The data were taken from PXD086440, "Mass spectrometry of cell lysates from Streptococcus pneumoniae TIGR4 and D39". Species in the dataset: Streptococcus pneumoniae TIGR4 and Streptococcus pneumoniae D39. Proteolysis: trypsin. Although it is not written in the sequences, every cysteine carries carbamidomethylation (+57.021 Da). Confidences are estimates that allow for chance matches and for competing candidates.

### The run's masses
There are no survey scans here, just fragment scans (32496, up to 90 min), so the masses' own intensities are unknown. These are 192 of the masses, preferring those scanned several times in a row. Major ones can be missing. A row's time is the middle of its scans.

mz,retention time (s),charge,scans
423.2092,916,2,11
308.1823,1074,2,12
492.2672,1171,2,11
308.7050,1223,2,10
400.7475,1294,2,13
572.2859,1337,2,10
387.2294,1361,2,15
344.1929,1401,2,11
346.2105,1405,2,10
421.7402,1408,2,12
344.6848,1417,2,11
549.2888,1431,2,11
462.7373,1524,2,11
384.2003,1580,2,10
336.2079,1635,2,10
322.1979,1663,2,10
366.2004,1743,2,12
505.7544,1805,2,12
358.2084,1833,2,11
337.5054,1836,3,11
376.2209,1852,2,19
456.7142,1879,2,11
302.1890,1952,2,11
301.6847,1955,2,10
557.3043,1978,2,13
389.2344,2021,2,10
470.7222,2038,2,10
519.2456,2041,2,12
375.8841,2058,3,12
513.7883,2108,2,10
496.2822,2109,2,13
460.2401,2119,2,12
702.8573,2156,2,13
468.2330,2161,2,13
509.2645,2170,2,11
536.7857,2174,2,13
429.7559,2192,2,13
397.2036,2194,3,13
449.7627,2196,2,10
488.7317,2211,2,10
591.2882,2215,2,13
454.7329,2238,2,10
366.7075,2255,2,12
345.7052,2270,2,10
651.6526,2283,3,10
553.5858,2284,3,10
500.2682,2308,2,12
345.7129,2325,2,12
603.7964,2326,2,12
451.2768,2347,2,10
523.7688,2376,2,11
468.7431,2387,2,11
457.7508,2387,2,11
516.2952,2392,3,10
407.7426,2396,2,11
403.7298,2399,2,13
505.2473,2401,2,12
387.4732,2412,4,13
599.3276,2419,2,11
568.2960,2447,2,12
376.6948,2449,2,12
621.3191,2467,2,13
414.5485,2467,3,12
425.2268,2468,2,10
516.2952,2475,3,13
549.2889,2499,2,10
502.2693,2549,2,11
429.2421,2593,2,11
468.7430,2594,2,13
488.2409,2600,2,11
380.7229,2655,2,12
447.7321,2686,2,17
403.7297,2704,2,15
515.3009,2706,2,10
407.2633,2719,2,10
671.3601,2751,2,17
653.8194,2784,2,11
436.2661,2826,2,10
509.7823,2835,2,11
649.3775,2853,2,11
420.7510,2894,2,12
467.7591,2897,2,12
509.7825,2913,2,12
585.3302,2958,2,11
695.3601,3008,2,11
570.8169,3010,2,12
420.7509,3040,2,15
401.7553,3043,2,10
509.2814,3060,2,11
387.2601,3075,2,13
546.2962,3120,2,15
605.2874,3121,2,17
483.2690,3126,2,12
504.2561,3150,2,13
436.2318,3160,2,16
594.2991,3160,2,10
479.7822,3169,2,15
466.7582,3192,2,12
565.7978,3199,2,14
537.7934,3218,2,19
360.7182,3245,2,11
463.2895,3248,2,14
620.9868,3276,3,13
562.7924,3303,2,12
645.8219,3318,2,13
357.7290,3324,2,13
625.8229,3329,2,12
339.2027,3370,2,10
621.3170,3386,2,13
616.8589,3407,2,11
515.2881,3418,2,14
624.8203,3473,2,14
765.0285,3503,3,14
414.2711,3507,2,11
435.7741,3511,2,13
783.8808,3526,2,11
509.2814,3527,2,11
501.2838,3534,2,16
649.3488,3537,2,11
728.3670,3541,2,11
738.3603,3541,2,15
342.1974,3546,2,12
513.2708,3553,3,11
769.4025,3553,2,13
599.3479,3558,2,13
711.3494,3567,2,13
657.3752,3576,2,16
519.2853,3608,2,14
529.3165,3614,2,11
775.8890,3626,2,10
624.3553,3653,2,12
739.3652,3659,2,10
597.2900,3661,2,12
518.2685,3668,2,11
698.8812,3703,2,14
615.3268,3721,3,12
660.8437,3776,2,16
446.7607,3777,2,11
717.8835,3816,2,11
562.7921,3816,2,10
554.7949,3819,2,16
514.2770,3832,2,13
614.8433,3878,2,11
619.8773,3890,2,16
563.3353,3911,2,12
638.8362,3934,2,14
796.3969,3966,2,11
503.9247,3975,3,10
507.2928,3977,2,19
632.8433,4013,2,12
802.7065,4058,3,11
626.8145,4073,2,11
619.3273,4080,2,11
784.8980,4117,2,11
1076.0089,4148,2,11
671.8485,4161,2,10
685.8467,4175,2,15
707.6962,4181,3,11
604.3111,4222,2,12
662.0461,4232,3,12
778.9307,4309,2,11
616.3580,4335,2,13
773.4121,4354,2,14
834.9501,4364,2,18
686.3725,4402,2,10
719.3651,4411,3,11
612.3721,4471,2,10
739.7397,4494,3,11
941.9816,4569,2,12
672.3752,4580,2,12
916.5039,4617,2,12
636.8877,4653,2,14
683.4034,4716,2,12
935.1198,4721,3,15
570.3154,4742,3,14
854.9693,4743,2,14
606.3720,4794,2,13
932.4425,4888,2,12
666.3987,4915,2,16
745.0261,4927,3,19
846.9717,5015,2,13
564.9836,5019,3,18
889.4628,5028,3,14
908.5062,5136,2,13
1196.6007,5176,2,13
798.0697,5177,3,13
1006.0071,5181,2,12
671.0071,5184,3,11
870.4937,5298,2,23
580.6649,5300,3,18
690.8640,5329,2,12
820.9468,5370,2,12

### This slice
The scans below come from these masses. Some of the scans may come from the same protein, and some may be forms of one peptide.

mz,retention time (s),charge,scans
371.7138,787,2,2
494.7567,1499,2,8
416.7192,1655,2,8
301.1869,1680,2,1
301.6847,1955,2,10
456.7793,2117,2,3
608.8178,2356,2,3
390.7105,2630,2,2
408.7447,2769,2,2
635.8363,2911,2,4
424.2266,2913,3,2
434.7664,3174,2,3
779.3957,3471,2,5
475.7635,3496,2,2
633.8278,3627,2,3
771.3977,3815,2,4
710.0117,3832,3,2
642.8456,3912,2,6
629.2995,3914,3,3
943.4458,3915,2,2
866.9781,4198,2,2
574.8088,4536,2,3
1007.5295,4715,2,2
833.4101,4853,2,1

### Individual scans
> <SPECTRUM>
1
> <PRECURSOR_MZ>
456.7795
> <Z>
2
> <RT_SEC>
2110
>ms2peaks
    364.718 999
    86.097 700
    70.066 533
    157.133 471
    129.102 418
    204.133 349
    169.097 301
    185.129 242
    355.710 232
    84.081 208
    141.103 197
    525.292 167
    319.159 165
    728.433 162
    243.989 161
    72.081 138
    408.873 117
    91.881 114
Peptide matches:
  IAPALKDGK | strong, 90%
Fragment ions: 364.718 is y7^2, 86.097 is immonium L/I, 70.066 is immonium P, 157.133 is a2, 129.102 is y1-18, 204.133 is y2, 169.097 is int AP, 185.129 is b2, 355.710 is y7-18^2, 84.081 is immonium K-17, 141.103 is int AP-28, 319.159 is y3, 728.433 is y7

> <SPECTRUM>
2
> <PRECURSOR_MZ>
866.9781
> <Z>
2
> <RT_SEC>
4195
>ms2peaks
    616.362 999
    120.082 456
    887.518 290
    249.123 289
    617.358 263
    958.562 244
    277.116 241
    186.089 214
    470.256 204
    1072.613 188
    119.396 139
Peptide matches:
  VTFEGQLATAVPSSVVK | weak, 60%
Fragment ions: 616.362 is y6, 120.082 is immonium F, 887.518 is y9, 249.123 is int TF, 958.562 is y10, 277.116 is int FE, 186.089 is int GQ

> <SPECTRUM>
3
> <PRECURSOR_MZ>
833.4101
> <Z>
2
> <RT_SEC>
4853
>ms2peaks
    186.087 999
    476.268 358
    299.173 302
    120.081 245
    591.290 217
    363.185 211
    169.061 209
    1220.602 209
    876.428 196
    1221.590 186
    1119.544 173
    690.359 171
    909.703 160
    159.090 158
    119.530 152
Peptide matches:
  ANLFTGWADVDLSEK | very strong, 99%
Fragment ions: 186.087 is b2, 476.268 is y4, 299.173 is b3, 120.081 is immonium F, 591.290 is y5, 363.185 is y3, 169.061 is b2-17, 1220.602 is y11, 876.428 is y8, 1119.544 is y10, 690.359 is y6, 159.090 is immonium W

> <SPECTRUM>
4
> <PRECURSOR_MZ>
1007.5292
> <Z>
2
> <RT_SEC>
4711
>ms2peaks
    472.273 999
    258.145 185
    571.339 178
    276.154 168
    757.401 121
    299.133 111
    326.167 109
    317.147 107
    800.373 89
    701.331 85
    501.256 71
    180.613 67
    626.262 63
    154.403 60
Peptide matches:
  TTNLALEASDQLWVPVEK | strong, 90%
Fragment ions: 472.273 is y4, 258.145 is y2-18, 571.339 is y5, 276.154 is y2, 757.401 is y13^2, 299.133 is b3-18, 326.167 is int PVE, 317.147 is b3, 501.256 is b5

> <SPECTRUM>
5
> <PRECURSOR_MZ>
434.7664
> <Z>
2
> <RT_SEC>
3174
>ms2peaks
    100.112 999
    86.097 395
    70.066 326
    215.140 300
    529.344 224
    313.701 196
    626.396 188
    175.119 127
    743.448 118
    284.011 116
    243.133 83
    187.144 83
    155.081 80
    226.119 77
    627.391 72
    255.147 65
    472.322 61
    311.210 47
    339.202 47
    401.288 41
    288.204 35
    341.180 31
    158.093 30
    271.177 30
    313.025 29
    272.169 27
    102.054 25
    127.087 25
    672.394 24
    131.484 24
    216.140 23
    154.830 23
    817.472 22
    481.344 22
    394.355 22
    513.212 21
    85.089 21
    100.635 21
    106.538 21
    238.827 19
Peptide matches:
  IEPGAIIR | very strong, 99%
Fragment ions: 86.097 is immonium L/I, 70.066 is immonium P, 215.140 is a2, 529.344 is y5, 313.701 is y6^2, 626.396 is y6, 175.119 is y1, 243.133 is b2, 155.081 is int PG, 226.119 is int PGA, 472.322 is y4, 339.202 is int PGAI, 401.288 is y3, 288.204 is y2, 158.093 is y1-17, 271.177 is y2-17, 102.054 is immonium E, 127.087 is int PG-28, 216.140 is a2 13C

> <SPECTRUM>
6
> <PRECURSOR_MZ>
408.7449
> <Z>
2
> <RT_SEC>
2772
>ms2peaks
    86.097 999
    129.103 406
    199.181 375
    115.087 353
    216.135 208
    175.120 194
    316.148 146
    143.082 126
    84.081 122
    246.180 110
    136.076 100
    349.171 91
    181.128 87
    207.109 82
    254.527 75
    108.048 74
Peptide matches: unassigned

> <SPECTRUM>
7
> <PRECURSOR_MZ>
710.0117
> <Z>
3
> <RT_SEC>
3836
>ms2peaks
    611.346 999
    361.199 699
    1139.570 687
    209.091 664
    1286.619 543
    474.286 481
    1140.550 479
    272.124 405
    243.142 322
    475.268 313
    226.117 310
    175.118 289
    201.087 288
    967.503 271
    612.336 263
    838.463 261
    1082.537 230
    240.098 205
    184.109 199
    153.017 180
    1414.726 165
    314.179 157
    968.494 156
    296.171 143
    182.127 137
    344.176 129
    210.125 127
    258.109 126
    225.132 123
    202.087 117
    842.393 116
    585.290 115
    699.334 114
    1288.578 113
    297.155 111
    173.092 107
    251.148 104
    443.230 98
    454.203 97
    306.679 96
Peptide matches:
  NKAEAAEQFGDEQVHIWR | very strong, 99%
Fragment ions: 611.346 is y4, 361.199 is y2, 1139.570 is y9, 1286.619 is y10, 474.286 is y3, 272.124 is int AEA, 243.142 is b2, 226.117 is b2-17, 175.118 is y1, 201.087 is int AE, 967.503 is y7, 838.463 is y6, 1082.537 is y8, 240.098 is int EQ-18, 314.179 is b3, 296.171 is b3-18, 344.176 is y2-17, 258.109 is int EQ, 225.132 is b2-18, 842.393 is b8, 585.290 is b6, 699.334 is y11-17^2, 297.155 is b3-17, 173.092 is int AE-28, 251.148 is int HI, 443.230 is b4

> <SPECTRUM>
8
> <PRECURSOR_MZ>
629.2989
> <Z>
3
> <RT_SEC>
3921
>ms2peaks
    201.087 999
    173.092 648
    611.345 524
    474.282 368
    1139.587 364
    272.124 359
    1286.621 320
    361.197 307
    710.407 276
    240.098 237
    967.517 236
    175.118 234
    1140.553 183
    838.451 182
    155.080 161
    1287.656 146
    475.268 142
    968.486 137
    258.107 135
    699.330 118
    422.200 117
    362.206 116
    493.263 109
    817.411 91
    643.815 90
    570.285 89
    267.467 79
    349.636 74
Against scan 7, the neutral mass is about 242.14 Da lighter. Recurring here: that scan's y1, y2, y3, y4, y7 and y10. Shifted by that mass: scan 7's b4 to 201.087 (b2 here).
Peptide matches:
  AEAAEQFGDEQVHIWR | very strong, 99%
Fragment ions: 201.087 is b2, 173.092 is a2, 611.345 is y4, 474.282 is y3, 272.124 is b3, 1286.621 is y10, 361.197 is y2, 710.407 is y5, 240.098 is int EQ-18, 967.517 is y7, 175.118 is y1, 258.107 is int EQ, 699.330 is y11-17^2, 643.815 is y10^2, 570.285 is y9^2

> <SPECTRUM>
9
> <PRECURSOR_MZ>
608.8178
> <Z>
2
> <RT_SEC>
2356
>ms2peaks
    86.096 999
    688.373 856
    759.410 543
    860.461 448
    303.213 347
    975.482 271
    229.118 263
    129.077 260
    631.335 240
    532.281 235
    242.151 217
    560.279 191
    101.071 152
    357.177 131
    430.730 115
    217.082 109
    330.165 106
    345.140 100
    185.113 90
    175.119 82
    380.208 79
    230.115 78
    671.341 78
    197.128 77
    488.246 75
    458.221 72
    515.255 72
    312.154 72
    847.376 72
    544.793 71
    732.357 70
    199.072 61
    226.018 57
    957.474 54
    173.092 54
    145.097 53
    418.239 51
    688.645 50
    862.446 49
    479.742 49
Peptide matches:
  GALDTAGVNDRK | very strong, 99%
Fragment ions: 86.096 is immonium L/I, 688.373 is y6, 759.410 is y7, 860.461 is y8, 303.213 is y2, 975.482 is y9, 229.118 is int LD, 532.281 is y4, 242.151 is b3, 101.071 is a2, 357.177 is b4, 430.730 is y8^2, 217.082 is int DT, 330.165 is int LDT, 345.140 is int DTAG, 380.208 is y7^2, 230.115 is int TAG, 671.341 is y6-17, 488.246 is y9^2, 458.221 is b5, 515.255 is y4-17, 312.154 is int LDT-18, 544.793 is y10^2, 199.072 is int DT-18, 957.474 is y9-18, 173.092 is int TA, 145.097 is int TA-28, 418.239 is y3

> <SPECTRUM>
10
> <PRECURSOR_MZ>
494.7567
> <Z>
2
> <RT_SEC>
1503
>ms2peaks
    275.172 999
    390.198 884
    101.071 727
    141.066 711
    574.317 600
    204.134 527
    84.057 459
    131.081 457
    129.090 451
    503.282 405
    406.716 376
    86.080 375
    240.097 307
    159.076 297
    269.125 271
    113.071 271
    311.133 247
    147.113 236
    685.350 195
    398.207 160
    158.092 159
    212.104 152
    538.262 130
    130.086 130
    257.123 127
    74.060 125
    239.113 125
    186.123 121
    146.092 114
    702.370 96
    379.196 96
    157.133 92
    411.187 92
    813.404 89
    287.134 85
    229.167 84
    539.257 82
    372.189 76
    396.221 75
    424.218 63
Peptide matches:
  GTQQAIDAGK | very strong, 99%
Fragment ions: 275.172 is y3, 390.198 is y4, 101.071 is immonium Q, 141.066 is b2-18, 574.317 is y6, 204.134 is y2, 131.081 is a2, 503.282 is y5, 406.716 is y8-18^2, 159.076 is b2, 269.125 is b3-18, 147.113 is y1, 685.350 is y7-17, 130.086 is y1-17, 257.123 is int QQ, 74.060 is immonium T, 186.123 is y2-18, 702.370 is y7, 813.404 is y8-17, 287.134 is b3, 372.189 is y4-18

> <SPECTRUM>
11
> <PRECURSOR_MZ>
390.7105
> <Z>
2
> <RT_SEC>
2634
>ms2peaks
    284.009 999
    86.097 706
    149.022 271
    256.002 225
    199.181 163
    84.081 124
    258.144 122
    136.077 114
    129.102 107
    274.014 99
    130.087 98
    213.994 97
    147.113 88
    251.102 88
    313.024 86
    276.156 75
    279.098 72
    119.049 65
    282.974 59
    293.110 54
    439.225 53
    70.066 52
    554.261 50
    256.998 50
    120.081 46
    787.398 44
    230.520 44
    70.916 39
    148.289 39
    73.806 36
Peptide matches: no confident match

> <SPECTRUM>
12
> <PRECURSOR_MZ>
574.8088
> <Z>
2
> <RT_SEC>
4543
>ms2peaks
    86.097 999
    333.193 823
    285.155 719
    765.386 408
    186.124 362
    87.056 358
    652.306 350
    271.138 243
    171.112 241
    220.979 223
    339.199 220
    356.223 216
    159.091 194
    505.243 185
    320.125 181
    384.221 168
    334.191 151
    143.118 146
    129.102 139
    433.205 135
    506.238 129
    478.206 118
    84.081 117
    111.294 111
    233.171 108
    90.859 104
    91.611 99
Peptide matches:
  LGNVLFGDWK | very strong, 99%
Fragment ions: 86.097 is immonium L/I, 333.193 is y2, 285.155 is b3, 765.386 is y6, 87.056 is immonium N, 652.306 is y5, 271.138 is int GNV, 171.112 is b2, 159.091 is immonium W, 505.243 is y4, 320.125 is int FGD, 384.221 is b4, 143.118 is a2, 129.102 is y1-18, 433.205 is int LFGD, 84.081 is immonium K-17

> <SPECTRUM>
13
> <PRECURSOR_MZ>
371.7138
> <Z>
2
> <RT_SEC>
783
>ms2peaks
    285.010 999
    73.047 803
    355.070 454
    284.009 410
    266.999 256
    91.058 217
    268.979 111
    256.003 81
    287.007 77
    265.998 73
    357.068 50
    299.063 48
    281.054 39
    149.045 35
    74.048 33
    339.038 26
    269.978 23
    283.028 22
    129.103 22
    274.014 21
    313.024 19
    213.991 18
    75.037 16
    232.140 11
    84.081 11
Peptide matches: unidentified

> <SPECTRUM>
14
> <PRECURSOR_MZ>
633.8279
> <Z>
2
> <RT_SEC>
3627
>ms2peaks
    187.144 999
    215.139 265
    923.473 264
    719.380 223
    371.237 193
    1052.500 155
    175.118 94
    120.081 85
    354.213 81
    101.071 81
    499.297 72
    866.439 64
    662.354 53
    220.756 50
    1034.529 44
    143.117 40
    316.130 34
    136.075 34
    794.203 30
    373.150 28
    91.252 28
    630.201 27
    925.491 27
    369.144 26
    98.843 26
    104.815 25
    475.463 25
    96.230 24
Peptide matches:
  TLEGFGYQPVR | very strong, 99%
Fragment ions: 187.144 is a2, 215.139 is b2, 923.473 is y8, 719.380 is y6, 371.237 is y3, 1052.500 is y9, 175.118 is y1, 120.081 is immonium F, 354.213 is y3-17, 101.071 is immonium Q, 499.297 is y4, 866.439 is y7, 662.354 is y5, 136.075 is immonium Y

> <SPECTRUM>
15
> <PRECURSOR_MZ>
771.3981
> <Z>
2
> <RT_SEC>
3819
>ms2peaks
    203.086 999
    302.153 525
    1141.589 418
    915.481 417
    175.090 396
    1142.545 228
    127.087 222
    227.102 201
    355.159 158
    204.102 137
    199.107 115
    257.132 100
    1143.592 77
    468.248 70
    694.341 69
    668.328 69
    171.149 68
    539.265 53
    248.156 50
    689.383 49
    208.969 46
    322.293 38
Peptide matches:
  AMVVPEPEQLAETK | strong, 90%
Fragment ions: 203.086 is b2, 302.153 is b3, 1141.589 is y10, 915.481 is y8, 175.090 is a2, 227.102 is int PE, 355.159 is int PEQ, 199.107 is int PE-28, 468.248 is int PEQL, 694.341 is int PEPEQL, 668.328 is int PEQLAE, 689.383 is y6

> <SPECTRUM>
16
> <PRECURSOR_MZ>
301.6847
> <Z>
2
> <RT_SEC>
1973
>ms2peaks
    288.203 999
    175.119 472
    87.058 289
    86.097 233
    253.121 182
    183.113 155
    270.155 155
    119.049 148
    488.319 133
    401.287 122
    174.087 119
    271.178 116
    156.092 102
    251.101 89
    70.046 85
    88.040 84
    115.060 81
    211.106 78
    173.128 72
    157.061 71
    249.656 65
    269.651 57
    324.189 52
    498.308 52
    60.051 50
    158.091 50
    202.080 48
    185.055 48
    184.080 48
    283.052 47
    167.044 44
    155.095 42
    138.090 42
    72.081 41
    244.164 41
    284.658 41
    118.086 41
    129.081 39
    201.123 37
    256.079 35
Peptide matches: no reliable match

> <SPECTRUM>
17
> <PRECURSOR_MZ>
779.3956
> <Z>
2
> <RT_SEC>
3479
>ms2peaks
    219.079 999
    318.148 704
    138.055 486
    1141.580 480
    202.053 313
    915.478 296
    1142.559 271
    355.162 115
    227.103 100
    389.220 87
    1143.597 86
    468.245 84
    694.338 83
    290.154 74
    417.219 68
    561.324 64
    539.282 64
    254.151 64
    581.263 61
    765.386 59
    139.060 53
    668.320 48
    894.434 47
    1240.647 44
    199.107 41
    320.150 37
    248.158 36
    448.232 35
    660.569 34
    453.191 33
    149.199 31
Compared with scan 15, this peptide measures about 15.99 Da heavier. Shared peaks include scan 15's y8 and y10. Shifted by that mass: that scan's b2 to 219.079, b3 to 318.148.
Peptide matches:
  AM[+15.9949]VVPEPEQLAETK | very strong, 99%
Fragment ions: 219.079 is b2, 318.148 is b3, 1141.580 is y10, 915.478 is y8, 355.162 is int PEQ, 227.103 is int PE, 389.220 is a4, 468.245 is int PEQL, 694.338 is int PEPEQL, 290.154 is a3, 417.219 is b4, 561.324 is y5, 539.282 is int PEQLA, 254.151 is b3-64, 668.320 is int PEQLAE, 1240.647 is y11, 199.107 is int PE-28, 248.158 is y2, 448.232 is y4

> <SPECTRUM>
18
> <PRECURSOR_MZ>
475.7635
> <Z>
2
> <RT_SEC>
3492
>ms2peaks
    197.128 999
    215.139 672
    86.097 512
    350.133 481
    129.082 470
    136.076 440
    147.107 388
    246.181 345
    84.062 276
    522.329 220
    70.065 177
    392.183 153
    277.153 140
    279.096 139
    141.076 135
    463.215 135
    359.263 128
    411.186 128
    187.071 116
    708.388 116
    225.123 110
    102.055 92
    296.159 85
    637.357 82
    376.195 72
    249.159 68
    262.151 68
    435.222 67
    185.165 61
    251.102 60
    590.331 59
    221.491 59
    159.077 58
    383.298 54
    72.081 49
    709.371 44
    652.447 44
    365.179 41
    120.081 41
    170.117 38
Peptide matches:
  EIADYLVK | very strong, 99%
Fragment ions: 215.139 is a2, 86.097 is immonium L/I, 350.133 is int ADY, 136.076 is immonium Y, 246.181 is y2, 522.329 is y4, 392.183 is int DYL, 277.153 is int YL, 279.096 is int DY, 463.215 is int IADY, 359.263 is y3, 411.186 is b4-18, 187.071 is int AD, 708.388 is y6, 225.123 is b2-18, 102.055 is a1, 296.159 is b3-18, 637.357 is y5, 249.159 is int YL-28, 251.102 is int DY-28, 159.077 is int AD-28, 72.081 is immonium V

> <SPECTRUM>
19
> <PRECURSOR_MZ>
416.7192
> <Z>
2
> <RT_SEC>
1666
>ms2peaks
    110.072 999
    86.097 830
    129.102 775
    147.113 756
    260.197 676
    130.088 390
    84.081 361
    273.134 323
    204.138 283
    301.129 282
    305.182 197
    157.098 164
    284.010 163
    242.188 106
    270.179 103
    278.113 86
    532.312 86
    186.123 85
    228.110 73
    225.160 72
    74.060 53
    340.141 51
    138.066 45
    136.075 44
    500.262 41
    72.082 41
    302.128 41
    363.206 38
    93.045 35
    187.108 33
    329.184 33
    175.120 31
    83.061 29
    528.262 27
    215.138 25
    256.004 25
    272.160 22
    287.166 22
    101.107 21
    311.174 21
Peptide matches:
  HYGGLTGK | very strong, 99%
Fragment ions: 110.072 is immonium H, 86.097 is immonium L/I, 129.102 is y1-18, 147.113 is y1, 130.088 is y1-17, 84.081 is immonium K-17, 273.134 is a2, 204.138 is y2, 301.129 is b2, 305.182 is y3, 278.113 is int YGG, 532.312 is y6, 186.123 is y2-18, 74.060 is immonium T, 340.141 is b3-18, 136.075 is immonium Y, 500.262 is a5, 187.108 is y2-17, 329.184 is int GGLT, 528.262 is b5, 215.138 is int LT, 272.160 is int GLT, 287.166 is y3-18, 101.107 is immonium K

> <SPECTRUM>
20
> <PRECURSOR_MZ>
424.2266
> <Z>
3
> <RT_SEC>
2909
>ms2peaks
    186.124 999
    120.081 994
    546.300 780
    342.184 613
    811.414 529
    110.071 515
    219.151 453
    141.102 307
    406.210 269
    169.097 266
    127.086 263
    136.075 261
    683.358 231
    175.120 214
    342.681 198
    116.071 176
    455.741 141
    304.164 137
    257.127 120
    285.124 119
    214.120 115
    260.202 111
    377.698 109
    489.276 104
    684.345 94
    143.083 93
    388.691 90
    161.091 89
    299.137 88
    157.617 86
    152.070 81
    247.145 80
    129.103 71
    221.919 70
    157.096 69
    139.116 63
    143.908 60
Peptide matches:
  NVFVGAHGNSIR | very strong, 99%
Fragment ions: 186.124 is a2, 120.081 is immonium F, 546.300 is y5, 342.184 is y6^2, 811.414 is y8, 110.071 is immonium H, 219.151 is int VF-28, 406.210 is y8^2, 683.358 is y6, 175.120 is y1, 455.741 is y9^2, 304.164 is y9^3, 214.120 is b2, 377.698 is y7^2, 489.276 is y4, 247.145 is int VF, 129.103 is int VG-28, 157.096 is int VG

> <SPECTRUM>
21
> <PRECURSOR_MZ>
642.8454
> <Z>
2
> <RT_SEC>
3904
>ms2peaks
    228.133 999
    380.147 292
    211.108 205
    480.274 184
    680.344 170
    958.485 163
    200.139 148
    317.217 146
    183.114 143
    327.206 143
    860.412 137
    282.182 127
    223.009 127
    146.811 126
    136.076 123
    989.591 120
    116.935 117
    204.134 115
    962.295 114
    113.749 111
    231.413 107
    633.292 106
Peptide matches:
  LNVVSEYYLGK | very strong, 99%
Fragment ions: 228.133 is b2, 211.108 is b2-17, 958.485 is y8, 200.139 is a2, 317.217 is y3, 136.076 is immonium Y, 204.134 is y2

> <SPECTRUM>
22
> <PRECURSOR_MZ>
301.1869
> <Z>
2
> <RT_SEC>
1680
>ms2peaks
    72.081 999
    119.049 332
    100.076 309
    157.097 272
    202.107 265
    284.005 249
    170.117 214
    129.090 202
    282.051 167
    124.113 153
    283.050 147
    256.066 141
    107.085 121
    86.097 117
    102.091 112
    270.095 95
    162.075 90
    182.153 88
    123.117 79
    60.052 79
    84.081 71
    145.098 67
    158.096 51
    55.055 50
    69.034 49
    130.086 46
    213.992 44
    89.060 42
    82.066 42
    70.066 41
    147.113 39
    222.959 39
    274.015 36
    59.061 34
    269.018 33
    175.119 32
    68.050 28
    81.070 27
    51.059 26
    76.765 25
Peptide matches: not identified

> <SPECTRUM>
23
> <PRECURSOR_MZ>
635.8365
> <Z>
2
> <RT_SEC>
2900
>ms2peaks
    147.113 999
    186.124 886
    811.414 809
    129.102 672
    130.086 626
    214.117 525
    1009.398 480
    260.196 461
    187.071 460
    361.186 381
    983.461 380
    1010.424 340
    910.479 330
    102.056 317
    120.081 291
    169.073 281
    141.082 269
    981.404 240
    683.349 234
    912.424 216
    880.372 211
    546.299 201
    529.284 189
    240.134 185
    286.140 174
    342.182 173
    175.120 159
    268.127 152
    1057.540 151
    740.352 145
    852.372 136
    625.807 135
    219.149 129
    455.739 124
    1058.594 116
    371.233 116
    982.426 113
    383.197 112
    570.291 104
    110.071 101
Same neutral mass as scan 20, in a different charge state and at about the same time. The peaks in common include scan 20's b2, y1, y5, y6, y6^2, y8 and y9^2.
Peptide matches:
  NVFVGAHGNSIR | very strong, 99%
Fragment ions: 186.124 is a2, 811.414 is y8, 214.117 is b2, 361.186 is b3, 983.461 is b10, 910.479 is y9, 120.081 is immonium F, 683.349 is y6, 546.299 is y5, 529.284 is y10^2, 342.182 is y6^2, 175.120 is y1, 1057.540 is y10, 455.739 is y9^2, 570.291 is y11-17^2, 110.071 is immonium H

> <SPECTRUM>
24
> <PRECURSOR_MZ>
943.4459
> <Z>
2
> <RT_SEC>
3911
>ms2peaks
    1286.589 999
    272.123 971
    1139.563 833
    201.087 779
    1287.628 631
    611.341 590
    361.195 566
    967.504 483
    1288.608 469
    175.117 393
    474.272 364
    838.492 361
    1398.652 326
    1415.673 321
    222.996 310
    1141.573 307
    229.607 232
The same neutral mass as scan 8, in a different charge state and at about the same time. Shared peaks include scan 8's b2, b3, y1, y2, y3, y4 and y7.
Peptide matches:
  AEAAEQFGDEQVHIWR | strong, 90%
Fragment ions: 272.123 is b3, 1139.563 is y9, 201.087 is b2, 611.341 is y4, 361.195 is y2, 967.504 is y7, 175.117 is y1, 474.272 is y3

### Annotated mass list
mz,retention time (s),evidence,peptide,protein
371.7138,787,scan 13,unlabelled,-
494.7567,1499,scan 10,GTQQAIDAGK,gpmA
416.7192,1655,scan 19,HYGGLTGK,gpmA
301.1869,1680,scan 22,unlabelled,-
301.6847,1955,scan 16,unlabelled,-
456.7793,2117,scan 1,IAPALKDGK,gpmA
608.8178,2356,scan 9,GALDTAGVNDRK,rpsL
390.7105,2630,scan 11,unlabelled,-
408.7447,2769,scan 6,unlabelled,-
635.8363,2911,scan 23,NVFVGAHGNSIR,gpmA
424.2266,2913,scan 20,NVFVGAHGNSIR,gpmA
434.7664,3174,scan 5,IEPGAIIR,dapH
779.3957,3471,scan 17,AM[+15.9949]VVPEPEQLAETK,a variant or close relative of pspA
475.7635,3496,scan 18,EIADYLVK,Uncharacterized protein (A0A0H2ZNC3)
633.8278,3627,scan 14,TLEGFGYQPVR,Uncharacterized protein (A0A0H2ZNC3)
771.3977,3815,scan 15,AMVVPEPEQLAETK,a variant or close relative of pspA
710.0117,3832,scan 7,NKAEAAEQFGDEQVHIWR,gpmA
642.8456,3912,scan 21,LNVVSEYYLGK,gpmA
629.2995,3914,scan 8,AEAAEQFGDEQVHIWR,gpmA
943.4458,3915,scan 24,AEAAEQFGDEQVHIWR,gpmA
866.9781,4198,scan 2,VTFEGQLATAVPSSVVK (uncertain),"dapH, if the peptide is right"
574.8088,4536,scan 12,LGNVLFGDWK,dapH
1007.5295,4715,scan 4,TTNLALEASDQLWVPVEK,gpmA
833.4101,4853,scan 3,ANLFTGWADVDLSEK,gpmA

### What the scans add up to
- Scans 1, 3, 4, 7, 8, 10, 19, 20, 21, 23 and 24: 9 peptides of 2,3-bisphosphoglycerate-dependent phosphoglycerate mutase (gpmA, Q04JB4). These scans cover residues 17-41, 64-81, 89-114, 167-187 and 220-230 of its 230 residues.
- Scans 5 and 12: 2 peptides of 2,3,4,5-tetrahydropyridine-2,6-dicarboxylate N-acetyltransferase (dapH, Q04I77). These scans cover residues 43-52 and 90-97 of its 232 residues. Scan 2 may belong here too.
- Scans 14 and 18: 2 peptides of Uncharacterized protein (SPD_0547, A0A0H2ZNC3). These scans cover residues 23-41 of its 345 residues.